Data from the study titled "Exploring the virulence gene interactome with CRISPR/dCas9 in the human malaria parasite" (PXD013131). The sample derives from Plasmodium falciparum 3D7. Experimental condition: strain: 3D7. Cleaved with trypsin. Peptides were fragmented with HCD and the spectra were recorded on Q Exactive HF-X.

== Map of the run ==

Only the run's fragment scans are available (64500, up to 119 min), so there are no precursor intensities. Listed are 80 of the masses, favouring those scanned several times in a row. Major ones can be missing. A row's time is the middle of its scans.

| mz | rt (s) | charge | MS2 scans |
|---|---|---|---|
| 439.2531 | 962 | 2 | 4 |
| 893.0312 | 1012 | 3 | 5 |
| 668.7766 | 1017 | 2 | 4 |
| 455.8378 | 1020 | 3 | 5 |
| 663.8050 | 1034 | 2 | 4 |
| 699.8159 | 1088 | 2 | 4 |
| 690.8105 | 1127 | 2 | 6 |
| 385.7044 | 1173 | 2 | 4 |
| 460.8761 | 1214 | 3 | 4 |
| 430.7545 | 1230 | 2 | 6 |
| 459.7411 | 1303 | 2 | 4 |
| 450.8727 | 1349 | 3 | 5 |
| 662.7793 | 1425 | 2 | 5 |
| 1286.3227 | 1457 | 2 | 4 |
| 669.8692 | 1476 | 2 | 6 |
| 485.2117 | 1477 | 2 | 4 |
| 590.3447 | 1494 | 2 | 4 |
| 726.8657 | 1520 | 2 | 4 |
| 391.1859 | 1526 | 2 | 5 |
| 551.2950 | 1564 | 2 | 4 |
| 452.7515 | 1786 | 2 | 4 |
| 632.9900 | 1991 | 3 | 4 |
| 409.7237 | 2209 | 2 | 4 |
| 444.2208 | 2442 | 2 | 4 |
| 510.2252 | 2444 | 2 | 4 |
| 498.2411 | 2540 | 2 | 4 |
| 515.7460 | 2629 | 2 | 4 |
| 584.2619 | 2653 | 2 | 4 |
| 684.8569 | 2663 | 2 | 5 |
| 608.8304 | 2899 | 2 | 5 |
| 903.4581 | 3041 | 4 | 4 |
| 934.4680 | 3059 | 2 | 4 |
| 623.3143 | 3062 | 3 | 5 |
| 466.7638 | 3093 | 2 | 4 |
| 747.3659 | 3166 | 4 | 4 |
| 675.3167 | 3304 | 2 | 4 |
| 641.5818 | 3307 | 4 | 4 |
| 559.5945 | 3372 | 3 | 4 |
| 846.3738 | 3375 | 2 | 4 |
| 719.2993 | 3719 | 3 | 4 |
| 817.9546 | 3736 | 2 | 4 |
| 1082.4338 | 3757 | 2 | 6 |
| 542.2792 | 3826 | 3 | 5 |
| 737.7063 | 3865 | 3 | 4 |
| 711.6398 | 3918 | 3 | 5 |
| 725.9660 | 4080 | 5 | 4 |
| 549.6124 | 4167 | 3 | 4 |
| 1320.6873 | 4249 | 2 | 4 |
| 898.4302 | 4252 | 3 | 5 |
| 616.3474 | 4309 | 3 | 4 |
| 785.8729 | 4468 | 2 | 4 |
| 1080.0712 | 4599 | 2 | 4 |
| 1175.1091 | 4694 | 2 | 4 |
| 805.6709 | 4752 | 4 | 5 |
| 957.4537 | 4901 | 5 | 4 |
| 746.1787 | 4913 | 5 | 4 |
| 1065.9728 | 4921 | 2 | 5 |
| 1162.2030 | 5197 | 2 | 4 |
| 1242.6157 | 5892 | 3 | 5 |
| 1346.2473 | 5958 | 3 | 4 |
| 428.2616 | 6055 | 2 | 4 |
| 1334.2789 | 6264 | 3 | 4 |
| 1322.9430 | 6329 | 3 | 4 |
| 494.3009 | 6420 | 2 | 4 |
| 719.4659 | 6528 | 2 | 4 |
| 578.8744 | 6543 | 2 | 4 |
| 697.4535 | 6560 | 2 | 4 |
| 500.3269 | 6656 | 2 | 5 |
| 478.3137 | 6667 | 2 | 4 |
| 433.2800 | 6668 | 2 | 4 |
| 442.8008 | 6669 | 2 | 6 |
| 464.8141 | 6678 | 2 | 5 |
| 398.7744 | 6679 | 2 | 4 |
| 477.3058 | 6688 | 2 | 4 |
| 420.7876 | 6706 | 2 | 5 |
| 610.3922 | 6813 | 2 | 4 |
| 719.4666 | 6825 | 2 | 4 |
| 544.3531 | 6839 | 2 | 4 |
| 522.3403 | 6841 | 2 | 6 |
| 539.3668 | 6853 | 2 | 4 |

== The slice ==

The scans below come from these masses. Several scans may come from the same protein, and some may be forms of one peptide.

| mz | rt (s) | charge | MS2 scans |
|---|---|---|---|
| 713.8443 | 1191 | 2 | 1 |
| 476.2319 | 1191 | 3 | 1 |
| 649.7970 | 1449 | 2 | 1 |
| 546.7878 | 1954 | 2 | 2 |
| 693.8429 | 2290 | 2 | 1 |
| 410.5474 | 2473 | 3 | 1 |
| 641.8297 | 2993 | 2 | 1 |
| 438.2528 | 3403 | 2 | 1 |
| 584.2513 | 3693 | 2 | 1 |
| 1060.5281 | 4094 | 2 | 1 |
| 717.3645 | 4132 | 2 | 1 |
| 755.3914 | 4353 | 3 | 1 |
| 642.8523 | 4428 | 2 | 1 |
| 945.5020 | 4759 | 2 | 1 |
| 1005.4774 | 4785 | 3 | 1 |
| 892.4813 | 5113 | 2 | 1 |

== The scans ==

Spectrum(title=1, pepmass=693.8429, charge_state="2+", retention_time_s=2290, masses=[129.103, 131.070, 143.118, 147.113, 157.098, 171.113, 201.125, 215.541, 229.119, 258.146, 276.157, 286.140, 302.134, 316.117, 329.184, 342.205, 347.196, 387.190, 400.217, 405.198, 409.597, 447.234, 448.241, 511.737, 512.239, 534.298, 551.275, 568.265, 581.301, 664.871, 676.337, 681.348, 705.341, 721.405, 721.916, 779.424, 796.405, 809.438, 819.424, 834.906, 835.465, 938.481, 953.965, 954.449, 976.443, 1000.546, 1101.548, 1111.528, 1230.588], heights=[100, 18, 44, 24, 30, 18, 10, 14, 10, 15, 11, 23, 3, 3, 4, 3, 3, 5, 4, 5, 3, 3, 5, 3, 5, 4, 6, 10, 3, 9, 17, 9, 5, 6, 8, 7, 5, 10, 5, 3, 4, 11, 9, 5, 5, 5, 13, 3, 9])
Putative peptide: GVEYEKLYEEK
Probability correct: 99%
Protein: Adenosylhomocysteinase (PFE1050w, P50250)
Annotated peaks: 129.10 -> a2 | 147.11 -> y1 | 157.10 -> b2 | 201.13 -> internal-VE-CO | 229.12 -> internal-VE | 258.15 -> a3 | 276.16 -> y2 | 286.14 -> b3 | 387.19 -> y3-H2O | 405.20 -> y3 | 551.28 -> y8^2+ | 568.27 -> y4 | 681.35 -> y5 | 809.44 -> y6 | 819.42 -> b7 | 938.48 -> y7 | 1101.55 -> y8 | 1111.53 -> b9 | 1230.59 -> y9

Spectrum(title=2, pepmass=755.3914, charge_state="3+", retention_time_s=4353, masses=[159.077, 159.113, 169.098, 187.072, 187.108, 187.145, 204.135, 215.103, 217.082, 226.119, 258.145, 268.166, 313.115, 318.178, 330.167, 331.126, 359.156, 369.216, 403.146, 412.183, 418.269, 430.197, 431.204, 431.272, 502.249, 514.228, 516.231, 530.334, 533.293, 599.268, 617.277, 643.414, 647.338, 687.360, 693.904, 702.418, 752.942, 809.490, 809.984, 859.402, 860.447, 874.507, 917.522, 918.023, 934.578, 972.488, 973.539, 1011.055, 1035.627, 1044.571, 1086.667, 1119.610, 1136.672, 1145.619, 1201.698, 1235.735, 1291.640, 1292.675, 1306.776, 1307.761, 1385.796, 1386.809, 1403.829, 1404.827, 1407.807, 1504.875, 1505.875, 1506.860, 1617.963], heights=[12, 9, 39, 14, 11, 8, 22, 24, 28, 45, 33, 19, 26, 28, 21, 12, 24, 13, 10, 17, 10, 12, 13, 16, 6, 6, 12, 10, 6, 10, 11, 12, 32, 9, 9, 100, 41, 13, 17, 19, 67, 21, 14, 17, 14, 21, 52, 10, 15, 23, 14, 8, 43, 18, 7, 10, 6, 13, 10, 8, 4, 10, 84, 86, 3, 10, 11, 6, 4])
Putative peptide: MDKQNELLFTAINVNDAVTK
Probability correct: 99%
Protein: Adenosylhomocysteinase (PFE1050w, P50250)
Annotated peaks: 258.15 -> y5-H2O^2+ | 418.27 -> y4 | 430.20 -> b7^2+ | 533.29 -> y5 | 599.27 -> b5-H2O | 617.28 -> b5 | 647.34 -> y6 | 859.40 -> b7 | 860.45 -> y8 | 972.49 -> b8 | 973.54 -> y9 | 1044.57 -> y10 | 1145.62 -> y11 | 1291.64 -> b11 | 1292.68 -> y12

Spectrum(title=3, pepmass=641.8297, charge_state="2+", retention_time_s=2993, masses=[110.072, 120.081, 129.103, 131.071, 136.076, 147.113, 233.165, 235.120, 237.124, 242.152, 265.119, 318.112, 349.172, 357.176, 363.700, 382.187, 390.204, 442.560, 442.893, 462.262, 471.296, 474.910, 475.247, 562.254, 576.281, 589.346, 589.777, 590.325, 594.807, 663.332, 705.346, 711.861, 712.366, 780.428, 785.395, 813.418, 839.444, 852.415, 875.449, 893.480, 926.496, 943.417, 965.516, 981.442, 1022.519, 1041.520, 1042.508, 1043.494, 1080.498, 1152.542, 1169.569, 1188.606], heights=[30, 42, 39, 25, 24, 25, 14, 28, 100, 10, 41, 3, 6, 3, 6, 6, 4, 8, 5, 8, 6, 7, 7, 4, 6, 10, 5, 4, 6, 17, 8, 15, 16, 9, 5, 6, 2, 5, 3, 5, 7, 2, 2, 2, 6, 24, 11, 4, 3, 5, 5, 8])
Putative peptide: IQDSYTILSDK
Probability correct: 99%
Protein: DNA-binding chaperone, putative (PF3D7_1216900, Q8I5N9)
Annotated peaks: 129.10 -> y1-H2O | 136.08 -> Y immonium | 147.11 -> y1 | 242.15 -> b2 | 349.17 -> y3 | 357.18 -> b3 | 462.26 -> y4 | 576.28 -> y10-H2O^2+ | 839.44 -> y7 | 926.50 -> y8 | 1041.52 -> y9 | 1152.54 -> y10-NH3 | 1169.57 -> y10

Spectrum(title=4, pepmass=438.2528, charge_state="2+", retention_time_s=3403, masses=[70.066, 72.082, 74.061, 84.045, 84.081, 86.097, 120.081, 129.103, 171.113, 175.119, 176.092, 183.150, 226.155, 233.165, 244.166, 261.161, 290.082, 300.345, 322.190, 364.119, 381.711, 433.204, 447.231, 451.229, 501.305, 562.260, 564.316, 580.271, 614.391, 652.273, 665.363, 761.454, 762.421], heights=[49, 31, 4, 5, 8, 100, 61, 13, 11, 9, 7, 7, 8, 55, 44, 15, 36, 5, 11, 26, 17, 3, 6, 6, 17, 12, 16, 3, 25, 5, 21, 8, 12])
Putative peptide: LPTLEFR
Probability correct: 99%
Protein: Plasmepsin I (PMI, Q7KQM4)
Annotated peaks: 70.07 -> P immonium | 74.06 -> T immonium | 84.05 -> E-H2O immonium | 86.10 -> L/I immonium | 120.08 -> F immonium | 175.12 -> y1 | 183.15 -> a2 | 322.19 -> y2 | 381.71 -> y6^2+ | 451.23 -> y3 | 564.32 -> y4 | 665.36 -> y5 | 762.42 -> y6

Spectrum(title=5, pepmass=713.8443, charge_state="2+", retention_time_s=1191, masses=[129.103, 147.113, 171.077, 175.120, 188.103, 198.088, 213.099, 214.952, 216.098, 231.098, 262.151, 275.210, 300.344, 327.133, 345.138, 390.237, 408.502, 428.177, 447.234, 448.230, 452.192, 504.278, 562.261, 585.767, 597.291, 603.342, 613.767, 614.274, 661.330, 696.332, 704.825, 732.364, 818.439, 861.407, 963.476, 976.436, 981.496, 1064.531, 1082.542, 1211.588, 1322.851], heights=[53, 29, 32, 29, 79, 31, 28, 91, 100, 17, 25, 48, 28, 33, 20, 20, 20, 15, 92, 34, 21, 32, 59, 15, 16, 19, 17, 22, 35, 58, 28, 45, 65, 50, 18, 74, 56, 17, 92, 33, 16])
Putative peptide: NTETYTNVNDKK
Probability correct: 99%
Protein: Putative amino acid transporter AAT1 (AAT1, C6KTD0)
Annotated peaks: 129.10 -> y1-H2O | 147.11 -> y1 | 188.10 -> a2 | 198.09 -> b2-H2O | 216.10 -> b2 | 231.10 -> internal-TE | 275.21 -> y2 | 327.13 -> b3-H2O | 345.14 -> b3 | 390.24 -> y3 | 428.18 -> b4-H2O | 504.28 -> y4 | 597.29 -> y10-H2O^2+ | 603.34 -> y5 | 704.83 -> precursor-H2O^2+ | 818.44 -> y7 | 963.48 -> y8-H2O | 981.50 -> y8 | 1064.53 -> y9-H2O | 1082.54 -> y9 | 1211.59 -> y10

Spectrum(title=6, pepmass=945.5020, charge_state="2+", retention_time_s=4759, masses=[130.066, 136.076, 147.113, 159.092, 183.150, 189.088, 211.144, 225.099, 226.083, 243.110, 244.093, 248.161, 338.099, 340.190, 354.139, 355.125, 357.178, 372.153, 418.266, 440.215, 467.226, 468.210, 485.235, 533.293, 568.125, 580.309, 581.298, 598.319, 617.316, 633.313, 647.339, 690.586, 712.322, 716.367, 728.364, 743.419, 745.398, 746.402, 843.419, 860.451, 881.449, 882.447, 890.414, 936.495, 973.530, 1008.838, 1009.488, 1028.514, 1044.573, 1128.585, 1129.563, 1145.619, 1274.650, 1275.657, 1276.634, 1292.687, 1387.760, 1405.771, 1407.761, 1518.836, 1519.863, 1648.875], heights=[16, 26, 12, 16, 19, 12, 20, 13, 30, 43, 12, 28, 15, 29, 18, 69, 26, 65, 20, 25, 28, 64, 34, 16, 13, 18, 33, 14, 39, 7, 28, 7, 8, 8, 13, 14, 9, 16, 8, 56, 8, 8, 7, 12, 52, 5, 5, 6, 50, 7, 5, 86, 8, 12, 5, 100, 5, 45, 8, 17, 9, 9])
Relative to scan 2, the neutral mass is about 374.16 Da lighter. Shared peaks include scan 2's y4, y5, y6, y8, y9, y10, y11 and y12. Shifted by that mass: that scan's b5 to 243.11 (b2 here), b7 to 485.24 (b4 here), b8 to 598.32 (b5 here).
Putative peptide: QNELLFTAINVNDAVTK
Probability correct: 99%
Protein: Adenosylhomocysteinase (PFE1050w, P50250)
Annotated peaks: 147.11 -> y1 | 225.10 -> b2-H2O | 226.08 -> b2-NH3 | 243.11 -> b2 | 244.09 -> internal-NE | 248.16 -> y2 | 354.14 -> b3-H2O | 355.13 -> b3-NH3 | 357.18 -> internal-NEL | 372.15 -> b3 | 418.27 -> y4 | 467.23 -> b4-H2O | 468.21 -> b4-NH3 | 485.24 -> b4 | 533.29 -> y5 | 580.31 -> b5-H2O | 581.30 -> b5-NH3 | 598.32 -> b5 | 647.34 -> y6 | 728.36 -> b6-NH3 | 745.40 -> b6 | 746.40 -> y7 | 843.42 -> y8-NH3 | 860.45 -> y8 | 936.50 -> precursor-H2O^2+ | 973.53 -> y9 | 1044.57 -> y10 | 1128.59 -> y11-NH3 | 1145.62 -> y11 | 1275.66 -> y12-NH3 | 1292.69 -> y12 | 1387.76 -> y13-H2O | 1405.77 -> y13 | 1518.84 -> y14

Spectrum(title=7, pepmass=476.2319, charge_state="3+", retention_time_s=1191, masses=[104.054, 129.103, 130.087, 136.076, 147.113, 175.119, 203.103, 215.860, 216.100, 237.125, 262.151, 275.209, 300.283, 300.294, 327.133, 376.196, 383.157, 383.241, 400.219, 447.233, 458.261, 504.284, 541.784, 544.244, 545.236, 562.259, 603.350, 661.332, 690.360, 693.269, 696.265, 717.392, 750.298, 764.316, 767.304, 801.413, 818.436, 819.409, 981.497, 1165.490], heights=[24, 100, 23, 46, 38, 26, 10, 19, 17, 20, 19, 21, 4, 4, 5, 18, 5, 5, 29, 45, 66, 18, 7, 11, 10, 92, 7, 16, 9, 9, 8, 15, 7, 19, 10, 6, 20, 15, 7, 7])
The same neutral mass as scan 5, in a different charge state and at about the same time. Recurring here: that scan's b2, y1, y2, y4, y5, y7 and y8.
Putative peptide: NTETYTNVNDKK
Probability correct: 99%
Protein: Putative amino acid transporter AAT1 (AAT1, C6KTD0)
Annotated peaks: 129.10 -> y1-H2O | 130.09 -> y1-NH3 | 136.08 -> Y immonium | 147.11 -> y1 | 216.10 -> b2 | 275.21 -> y2 | 327.13 -> b3-H2O | 504.28 -> y4 | 541.78 -> y9^2+ | 603.35 -> y5 | 693.27 -> b6-NH3 | 717.39 -> y6 | 801.41 -> y7-NH3 | 818.44 -> y7 | 981.50 -> y8

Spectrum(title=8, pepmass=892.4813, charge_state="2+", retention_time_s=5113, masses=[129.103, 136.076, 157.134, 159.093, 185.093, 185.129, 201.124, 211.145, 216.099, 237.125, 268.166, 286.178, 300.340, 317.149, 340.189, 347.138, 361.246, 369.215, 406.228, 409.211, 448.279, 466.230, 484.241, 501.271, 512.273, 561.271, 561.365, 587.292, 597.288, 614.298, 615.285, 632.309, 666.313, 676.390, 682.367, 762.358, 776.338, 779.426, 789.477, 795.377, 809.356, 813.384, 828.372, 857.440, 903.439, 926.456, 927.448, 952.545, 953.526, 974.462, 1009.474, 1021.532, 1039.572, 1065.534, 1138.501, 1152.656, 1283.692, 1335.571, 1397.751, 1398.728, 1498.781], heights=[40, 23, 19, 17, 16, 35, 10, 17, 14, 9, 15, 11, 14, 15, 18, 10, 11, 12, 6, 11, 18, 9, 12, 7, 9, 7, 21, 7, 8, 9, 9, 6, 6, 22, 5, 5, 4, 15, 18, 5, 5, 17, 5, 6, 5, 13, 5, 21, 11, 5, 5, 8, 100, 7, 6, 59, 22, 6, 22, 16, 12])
Putative peptide: LATTNMISYIDLSTLK
Probability correct: 99%
Protein: Translation elongation factor P/YeiP central domain-containing protein (PF3D7_0913400, Q8I318)
Annotated peaks: 129.10 -> y1-H2O | 136.08 -> Y immonium | 157.13 -> a2 | 185.13 -> b2 | 201.12 -> internal-IS | 216.10 -> internal-TN | 268.17 -> b3-H2O | 286.18 -> b3 | 317.15 -> internal-TTN | 347.14 -> internal-TNM | 361.25 -> y3 | 369.22 -> b4-H2O | 448.28 -> y4 | 484.24 -> b5-NH3 | 501.27 -> b5 | 561.37 -> y5 | 614.30 -> b6-H2O | 615.29 -> b6-NH3 | 632.31 -> b6 | 676.39 -> y6 | 789.48 -> y7 | 952.55 -> y8 | 1039.57 -> y9 | 1152.66 -> y10 | 1283.69 -> y11 | 1397.75 -> y12 | 1498.78 -> y13

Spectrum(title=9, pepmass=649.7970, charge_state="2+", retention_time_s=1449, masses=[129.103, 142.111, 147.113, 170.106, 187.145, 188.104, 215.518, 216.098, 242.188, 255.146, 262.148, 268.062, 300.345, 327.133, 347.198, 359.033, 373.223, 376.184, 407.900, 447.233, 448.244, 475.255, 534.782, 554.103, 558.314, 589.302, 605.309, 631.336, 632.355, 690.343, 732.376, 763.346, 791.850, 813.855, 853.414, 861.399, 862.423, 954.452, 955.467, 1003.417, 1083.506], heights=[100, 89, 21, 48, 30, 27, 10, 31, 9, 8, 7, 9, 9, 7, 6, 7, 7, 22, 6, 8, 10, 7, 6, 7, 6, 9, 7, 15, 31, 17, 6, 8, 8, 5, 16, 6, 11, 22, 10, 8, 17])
Compared with scan 7, this peptide measures about 128.09 Da lighter. Shared peaks include scan 7's b2 and y1. Moved by the same mass: scan 7's y4 to 376.18 (y3 here), y5 to 475.26 (y4 here), y6 to 589.30 (y5 here), y7 to 690.34 (y6 here), y8 to 853.41 (y7 here).
Putative peptide: NTETYTNVNDK
Probability correct: 99%
Protein: Putative amino acid transporter AAT1 (AAT1, C6KTD0)
Annotated peaks: 129.10 -> y1-H2O | 147.11 -> y1 | 188.10 -> a2 | 216.10 -> b2 | 327.13 -> b3-H2O | 376.18 -> y3 | 475.26 -> y4 | 589.30 -> y5 | 690.34 -> y6 | 853.41 -> y7 | 954.45 -> y8 | 1083.51 -> y9

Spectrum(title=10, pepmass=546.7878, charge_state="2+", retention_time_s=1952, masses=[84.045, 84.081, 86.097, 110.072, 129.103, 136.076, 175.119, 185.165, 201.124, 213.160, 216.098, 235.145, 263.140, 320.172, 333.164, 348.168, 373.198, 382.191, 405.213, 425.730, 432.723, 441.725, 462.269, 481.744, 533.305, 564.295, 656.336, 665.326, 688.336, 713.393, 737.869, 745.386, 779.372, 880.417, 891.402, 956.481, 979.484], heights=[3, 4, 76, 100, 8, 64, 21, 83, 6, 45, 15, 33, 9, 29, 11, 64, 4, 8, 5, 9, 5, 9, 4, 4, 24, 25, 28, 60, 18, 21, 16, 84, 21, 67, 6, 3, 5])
Putative peptide: IVTNPYERT
Probability correct: 99%
Protein: Polyadenylate-binding protein 2, putative (PF3D7_0923900, Q8I2R8)
Annotated peaks: 84.05 -> E-H2O immonium | 86.10 -> L/I immonium | 136.08 -> Y immonium | 185.17 -> a2 | 201.12 -> internal-VT | 213.16 -> b2 | 216.10 -> internal-TN | 333.16 -> y5^2+ | 405.21 -> y3 | 665.33 -> y5 | 779.37 -> y6 | 880.42 -> y7 | 956.48 -> b8-NH3 | 979.48 -> y8

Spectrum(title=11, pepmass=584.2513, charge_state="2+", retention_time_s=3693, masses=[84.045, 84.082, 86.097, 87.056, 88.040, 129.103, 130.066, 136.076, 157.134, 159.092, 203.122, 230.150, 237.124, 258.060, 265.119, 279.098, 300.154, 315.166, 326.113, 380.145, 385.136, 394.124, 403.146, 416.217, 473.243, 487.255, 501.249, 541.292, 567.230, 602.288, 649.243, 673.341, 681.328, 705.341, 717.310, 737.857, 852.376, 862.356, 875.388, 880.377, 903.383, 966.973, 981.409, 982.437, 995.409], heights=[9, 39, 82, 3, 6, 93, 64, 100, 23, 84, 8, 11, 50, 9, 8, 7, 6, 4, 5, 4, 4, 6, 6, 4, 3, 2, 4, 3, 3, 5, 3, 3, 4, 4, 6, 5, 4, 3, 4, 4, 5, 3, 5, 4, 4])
Putative peptide: unassigned

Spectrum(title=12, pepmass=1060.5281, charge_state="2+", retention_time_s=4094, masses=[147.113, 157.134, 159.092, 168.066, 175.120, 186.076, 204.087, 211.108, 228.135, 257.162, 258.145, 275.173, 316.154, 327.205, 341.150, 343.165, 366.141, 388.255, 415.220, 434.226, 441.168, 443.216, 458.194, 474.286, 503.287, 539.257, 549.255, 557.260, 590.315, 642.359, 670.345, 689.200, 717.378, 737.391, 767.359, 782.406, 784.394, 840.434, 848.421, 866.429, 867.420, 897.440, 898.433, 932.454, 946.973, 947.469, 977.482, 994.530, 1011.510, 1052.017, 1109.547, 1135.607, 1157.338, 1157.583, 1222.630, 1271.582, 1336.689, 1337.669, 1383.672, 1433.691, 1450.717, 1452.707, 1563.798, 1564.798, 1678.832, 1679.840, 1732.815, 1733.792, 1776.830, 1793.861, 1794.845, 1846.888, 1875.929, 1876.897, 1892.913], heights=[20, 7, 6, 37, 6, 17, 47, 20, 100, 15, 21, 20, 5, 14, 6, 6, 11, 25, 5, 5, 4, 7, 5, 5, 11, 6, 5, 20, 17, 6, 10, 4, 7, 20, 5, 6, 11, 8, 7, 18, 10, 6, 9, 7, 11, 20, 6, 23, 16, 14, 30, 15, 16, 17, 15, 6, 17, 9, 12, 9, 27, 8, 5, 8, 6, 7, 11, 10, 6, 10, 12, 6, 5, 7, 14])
Putative peptide: VQVDDINNIDKEFSDLQK
Probability correct: 99%
Protein: Polyadenylate-binding protein 2, putative (PF3D7_0923900, Q8I2R8)
Annotated peaks: 147.11 -> y1 | 211.11 -> b2-NH3 | 228.14 -> b2 | 257.16 -> y2-H2O | 258.15 -> y2-NH3 | 275.17 -> y2 | 316.15 -> internal-SDL | 327.21 -> b3 | 343.17 -> internal-QVD | 388.26 -> y3 | 443.22 -> internal-VDDI | 503.29 -> y4 | 557.26 -> b5 | 590.32 -> y5 | 670.35 -> b6 | 737.39 -> y6 | 767.36 -> b7-NH3 | 782.41 -> y13^2+ | 784.39 -> b7 | 848.42 -> y7-H2O | 866.43 -> y7 | 897.44 -> y15^2+ | 898.43 -> b8 | 946.97 -> y16^2+ | 947.47 -> y16^2+ isotope | 977.48 -> y8-NH3 | 994.53 -> y8 | 1011.51 -> b9 | 1052.02 -> precursor-NH3^2+ | 1109.55 -> y9 | 1222.63 -> y10 | 1336.69 -> y11 | 1383.67 -> b12 | 1433.69 -> y12-NH3 | 1450.72 -> y12 | 1563.80 -> y13 | 1564.80 -> y13 isotope | 1678.83 -> y14 | 1679.84 -> y14 isotope | 1732.82 -> b15 | 1776.83 -> y15-NH3 | 1793.86 -> y15 | 1875.93 -> y16-NH3 | 1892.91 -> y16

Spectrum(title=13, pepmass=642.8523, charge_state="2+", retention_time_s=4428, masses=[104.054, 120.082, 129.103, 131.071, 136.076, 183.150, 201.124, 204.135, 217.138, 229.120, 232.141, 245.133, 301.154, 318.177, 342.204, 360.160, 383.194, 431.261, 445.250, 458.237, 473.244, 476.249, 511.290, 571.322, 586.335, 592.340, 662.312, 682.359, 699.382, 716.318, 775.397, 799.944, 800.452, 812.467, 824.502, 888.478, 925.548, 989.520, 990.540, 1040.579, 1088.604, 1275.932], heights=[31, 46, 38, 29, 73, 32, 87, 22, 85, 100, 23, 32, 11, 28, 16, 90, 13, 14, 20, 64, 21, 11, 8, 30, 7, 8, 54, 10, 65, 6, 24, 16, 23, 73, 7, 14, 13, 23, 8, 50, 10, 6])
Putative peptide: MLDIIQIPEGR
Probability correct: 99%
Protein: Ribonucleoside-diphosphate reductase small chain, putative (PF3D7_1015800, Q8IJN8)
Annotated peaks: 104.05 -> M immonium | 201.12 -> internal-LD-CO | 217.14 -> a2 | 229.12 -> internal-LD | 232.14 -> y2 | 245.13 -> b2 | 342.20 -> internal-LDI | 360.16 -> b3 | 445.25 -> a4 | 458.24 -> y4 | 473.24 -> b4 | 571.32 -> y5 | 682.36 -> y6-NH3 | 699.38 -> y6 | 812.47 -> y7 | 925.55 -> y8 | 1040.58 -> y9

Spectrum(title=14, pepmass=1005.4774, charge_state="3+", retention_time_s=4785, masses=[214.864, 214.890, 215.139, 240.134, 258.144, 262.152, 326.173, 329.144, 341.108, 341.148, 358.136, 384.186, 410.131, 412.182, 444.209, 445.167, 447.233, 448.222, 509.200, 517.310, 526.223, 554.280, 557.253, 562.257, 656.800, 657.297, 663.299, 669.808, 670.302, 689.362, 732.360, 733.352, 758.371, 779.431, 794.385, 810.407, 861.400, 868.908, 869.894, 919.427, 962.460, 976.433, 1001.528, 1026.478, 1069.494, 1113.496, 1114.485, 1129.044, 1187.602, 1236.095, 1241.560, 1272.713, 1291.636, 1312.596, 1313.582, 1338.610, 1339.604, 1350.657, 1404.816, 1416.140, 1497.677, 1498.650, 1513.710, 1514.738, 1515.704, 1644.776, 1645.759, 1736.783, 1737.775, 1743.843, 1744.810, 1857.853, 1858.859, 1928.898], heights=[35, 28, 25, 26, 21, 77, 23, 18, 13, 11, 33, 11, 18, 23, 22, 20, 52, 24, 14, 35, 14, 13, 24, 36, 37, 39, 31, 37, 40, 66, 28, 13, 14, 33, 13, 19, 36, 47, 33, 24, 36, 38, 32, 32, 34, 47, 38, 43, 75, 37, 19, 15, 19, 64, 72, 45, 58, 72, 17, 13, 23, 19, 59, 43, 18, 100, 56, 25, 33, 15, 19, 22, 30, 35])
Putative peptide: NAGDSVTLNDVANVMYYGEAQIGDNKQK
Probability correct: 99%
Protein: Plasmepsin I (PMI, Q7KQM4)
Annotated peaks: 258.14 -> y2-NH3 | 329.14 -> internal-NDV | 341.11 -> b4-NH3 | 358.14 -> b4 | 444.21 -> internal-TLND | 445.17 -> b5 | 517.31 -> y4 | 526.22 -> b6-H2O | 689.36 -> y6 | 758.37 -> b8 | 1001.53 -> y9 | 1069.49 -> b11-NH3 | 1129.04 -> y20^2+ | 1187.60 -> y11 | 1236.10 -> y22^2+ | 1350.66 -> y12 | 1513.71 -> y13 | 1644.78 -> y14 | 1743.84 -> y15 | 1857.85 -> y16 | 1858.86 -> y16 isotope | 1928.90 -> y17

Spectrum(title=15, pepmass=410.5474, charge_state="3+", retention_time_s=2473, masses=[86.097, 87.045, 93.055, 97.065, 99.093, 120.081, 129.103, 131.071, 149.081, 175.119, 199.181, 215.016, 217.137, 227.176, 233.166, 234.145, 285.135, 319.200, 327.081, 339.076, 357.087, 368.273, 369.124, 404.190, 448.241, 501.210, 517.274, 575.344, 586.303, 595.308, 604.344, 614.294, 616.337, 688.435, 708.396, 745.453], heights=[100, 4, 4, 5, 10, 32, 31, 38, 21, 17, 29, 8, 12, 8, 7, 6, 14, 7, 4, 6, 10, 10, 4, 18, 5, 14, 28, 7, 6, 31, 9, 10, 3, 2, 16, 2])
Putative peptide: FHTDIVLNDR
Probability correct: 99%
Protein: 26S proteasome regulatory subunit p55, putative (PF3D7_1017900, Q8IJM0)
Annotated peaks: 86.10 -> L/I immonium | 120.08 -> F immonium | 175.12 -> y1 | 285.14 -> b2 | 404.19 -> y3 | 501.21 -> b4 | 517.27 -> y4 | 586.30 -> a5 | 614.29 -> b5 | 616.34 -> y5

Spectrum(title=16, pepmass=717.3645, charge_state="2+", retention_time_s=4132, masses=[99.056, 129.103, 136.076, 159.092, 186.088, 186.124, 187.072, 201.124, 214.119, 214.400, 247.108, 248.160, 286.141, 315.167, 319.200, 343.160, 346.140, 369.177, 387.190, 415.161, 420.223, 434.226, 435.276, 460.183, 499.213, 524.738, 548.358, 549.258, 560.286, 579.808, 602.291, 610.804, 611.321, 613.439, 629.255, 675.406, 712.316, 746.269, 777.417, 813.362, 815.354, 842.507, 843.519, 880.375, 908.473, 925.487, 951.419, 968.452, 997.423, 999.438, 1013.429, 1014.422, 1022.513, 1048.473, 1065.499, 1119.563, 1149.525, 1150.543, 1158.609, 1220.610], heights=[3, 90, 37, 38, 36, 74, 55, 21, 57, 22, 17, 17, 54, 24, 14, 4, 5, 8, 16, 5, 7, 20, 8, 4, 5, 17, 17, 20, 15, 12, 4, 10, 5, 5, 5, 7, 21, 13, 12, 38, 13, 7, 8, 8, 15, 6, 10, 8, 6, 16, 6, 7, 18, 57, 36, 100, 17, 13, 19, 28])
Putative peptide: NVTPNMNDLFIR
Probability correct: 99%
Protein: Plasmodium RESA N-terminal domain-containing protein (PF3D7_0731300, Q8IBE9)
Annotated peaks: 186.12 -> a2 | 214.12 -> b2 | 315.17 -> b3 | 343.16 -> internal-NDL | 435.28 -> y3 | 548.36 -> y4 | 560.29 -> y9^2+ | 602.29 -> y10-NH3^2+ | 610.80 -> y10^2+ | 777.42 -> y6 | 908.47 -> y7 | 1022.51 -> y8 | 1119.56 -> y9 | 1220.61 -> y10

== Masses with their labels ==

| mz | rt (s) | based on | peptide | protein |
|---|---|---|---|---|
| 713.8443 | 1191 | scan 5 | NTETYTNVNDKK | AAT1 |
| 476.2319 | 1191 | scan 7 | NTETYTNVNDKK | AAT1 |
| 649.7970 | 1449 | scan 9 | NTETYTNVNDK | AAT1 |
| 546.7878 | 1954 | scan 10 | IVTNPYERT | Polyadenylate-binding protein 2, putative (Q8I2R8) |
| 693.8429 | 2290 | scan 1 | GVEYEKLYEEK | PFE1050w |
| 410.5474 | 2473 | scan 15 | FHTDIVLNDR | 26S proteasome regulatory subunit p55, putative (Q8IJM0) |
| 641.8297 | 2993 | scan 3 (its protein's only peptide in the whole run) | IQDSYTILSDK | DNA-binding chaperone, putative (Q8I5N9) (rests on one peptide) |
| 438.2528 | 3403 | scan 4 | LPTLEFR | PMI |
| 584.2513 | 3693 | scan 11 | unknown | - |
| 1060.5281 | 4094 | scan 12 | VQVDDINNIDKEFSDLQK | Polyadenylate-binding protein 2, putative (Q8I2R8) |
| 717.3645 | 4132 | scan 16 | NVTPNMNDLFIR | Plasmodium RESA N-terminal domain-containing protein (Q8IBE9) |
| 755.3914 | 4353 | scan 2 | MDKQNELLFTAINVNDAVTK | PFE1050w |
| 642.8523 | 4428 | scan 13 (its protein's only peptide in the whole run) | MLDIIQIPEGR | Ribonucleoside-diphosphate reductase small chain, putative (Q8IJN8) (rests on one peptide) |
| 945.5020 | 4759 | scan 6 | QNELLFTAINVNDAVTK | PFE1050w |
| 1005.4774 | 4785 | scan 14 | NAGDSVTLNDVANVMYYGEAQIGDNKQK | PMI |
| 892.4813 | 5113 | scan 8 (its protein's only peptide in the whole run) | LATTNMISYIDLSTLK | Translation elongation factor P/YeiP central domain-containing protein (Q8I318) (rests on one peptide) |

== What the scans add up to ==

- Scans 1, 2 and 6: 3 peptides of Adenosylhomocysteinase (PFE1050w, P50250). These scans cover residues 145-155 and 211-230 of its 479 residues.
- Scans 4 and 14: 2 peptides of Plasmepsin I (PMI, Q7KQM4). These scans cover residues 124-151 and 377-383 of its 452 residues.
- Scans 5, 7 and 9: 2 peptides of Putative amino acid transporter AAT1 (AAT1, C6KTD0). These scans cover residues 93-104 of its 606 residues.
- Scans 10 and 12: 2 peptides of Polyadenylate-binding protein 2, putative (PF3D7_0923900, Q8I2R8). These scans cover residues 23-40 and 194-202 of its 202 residues.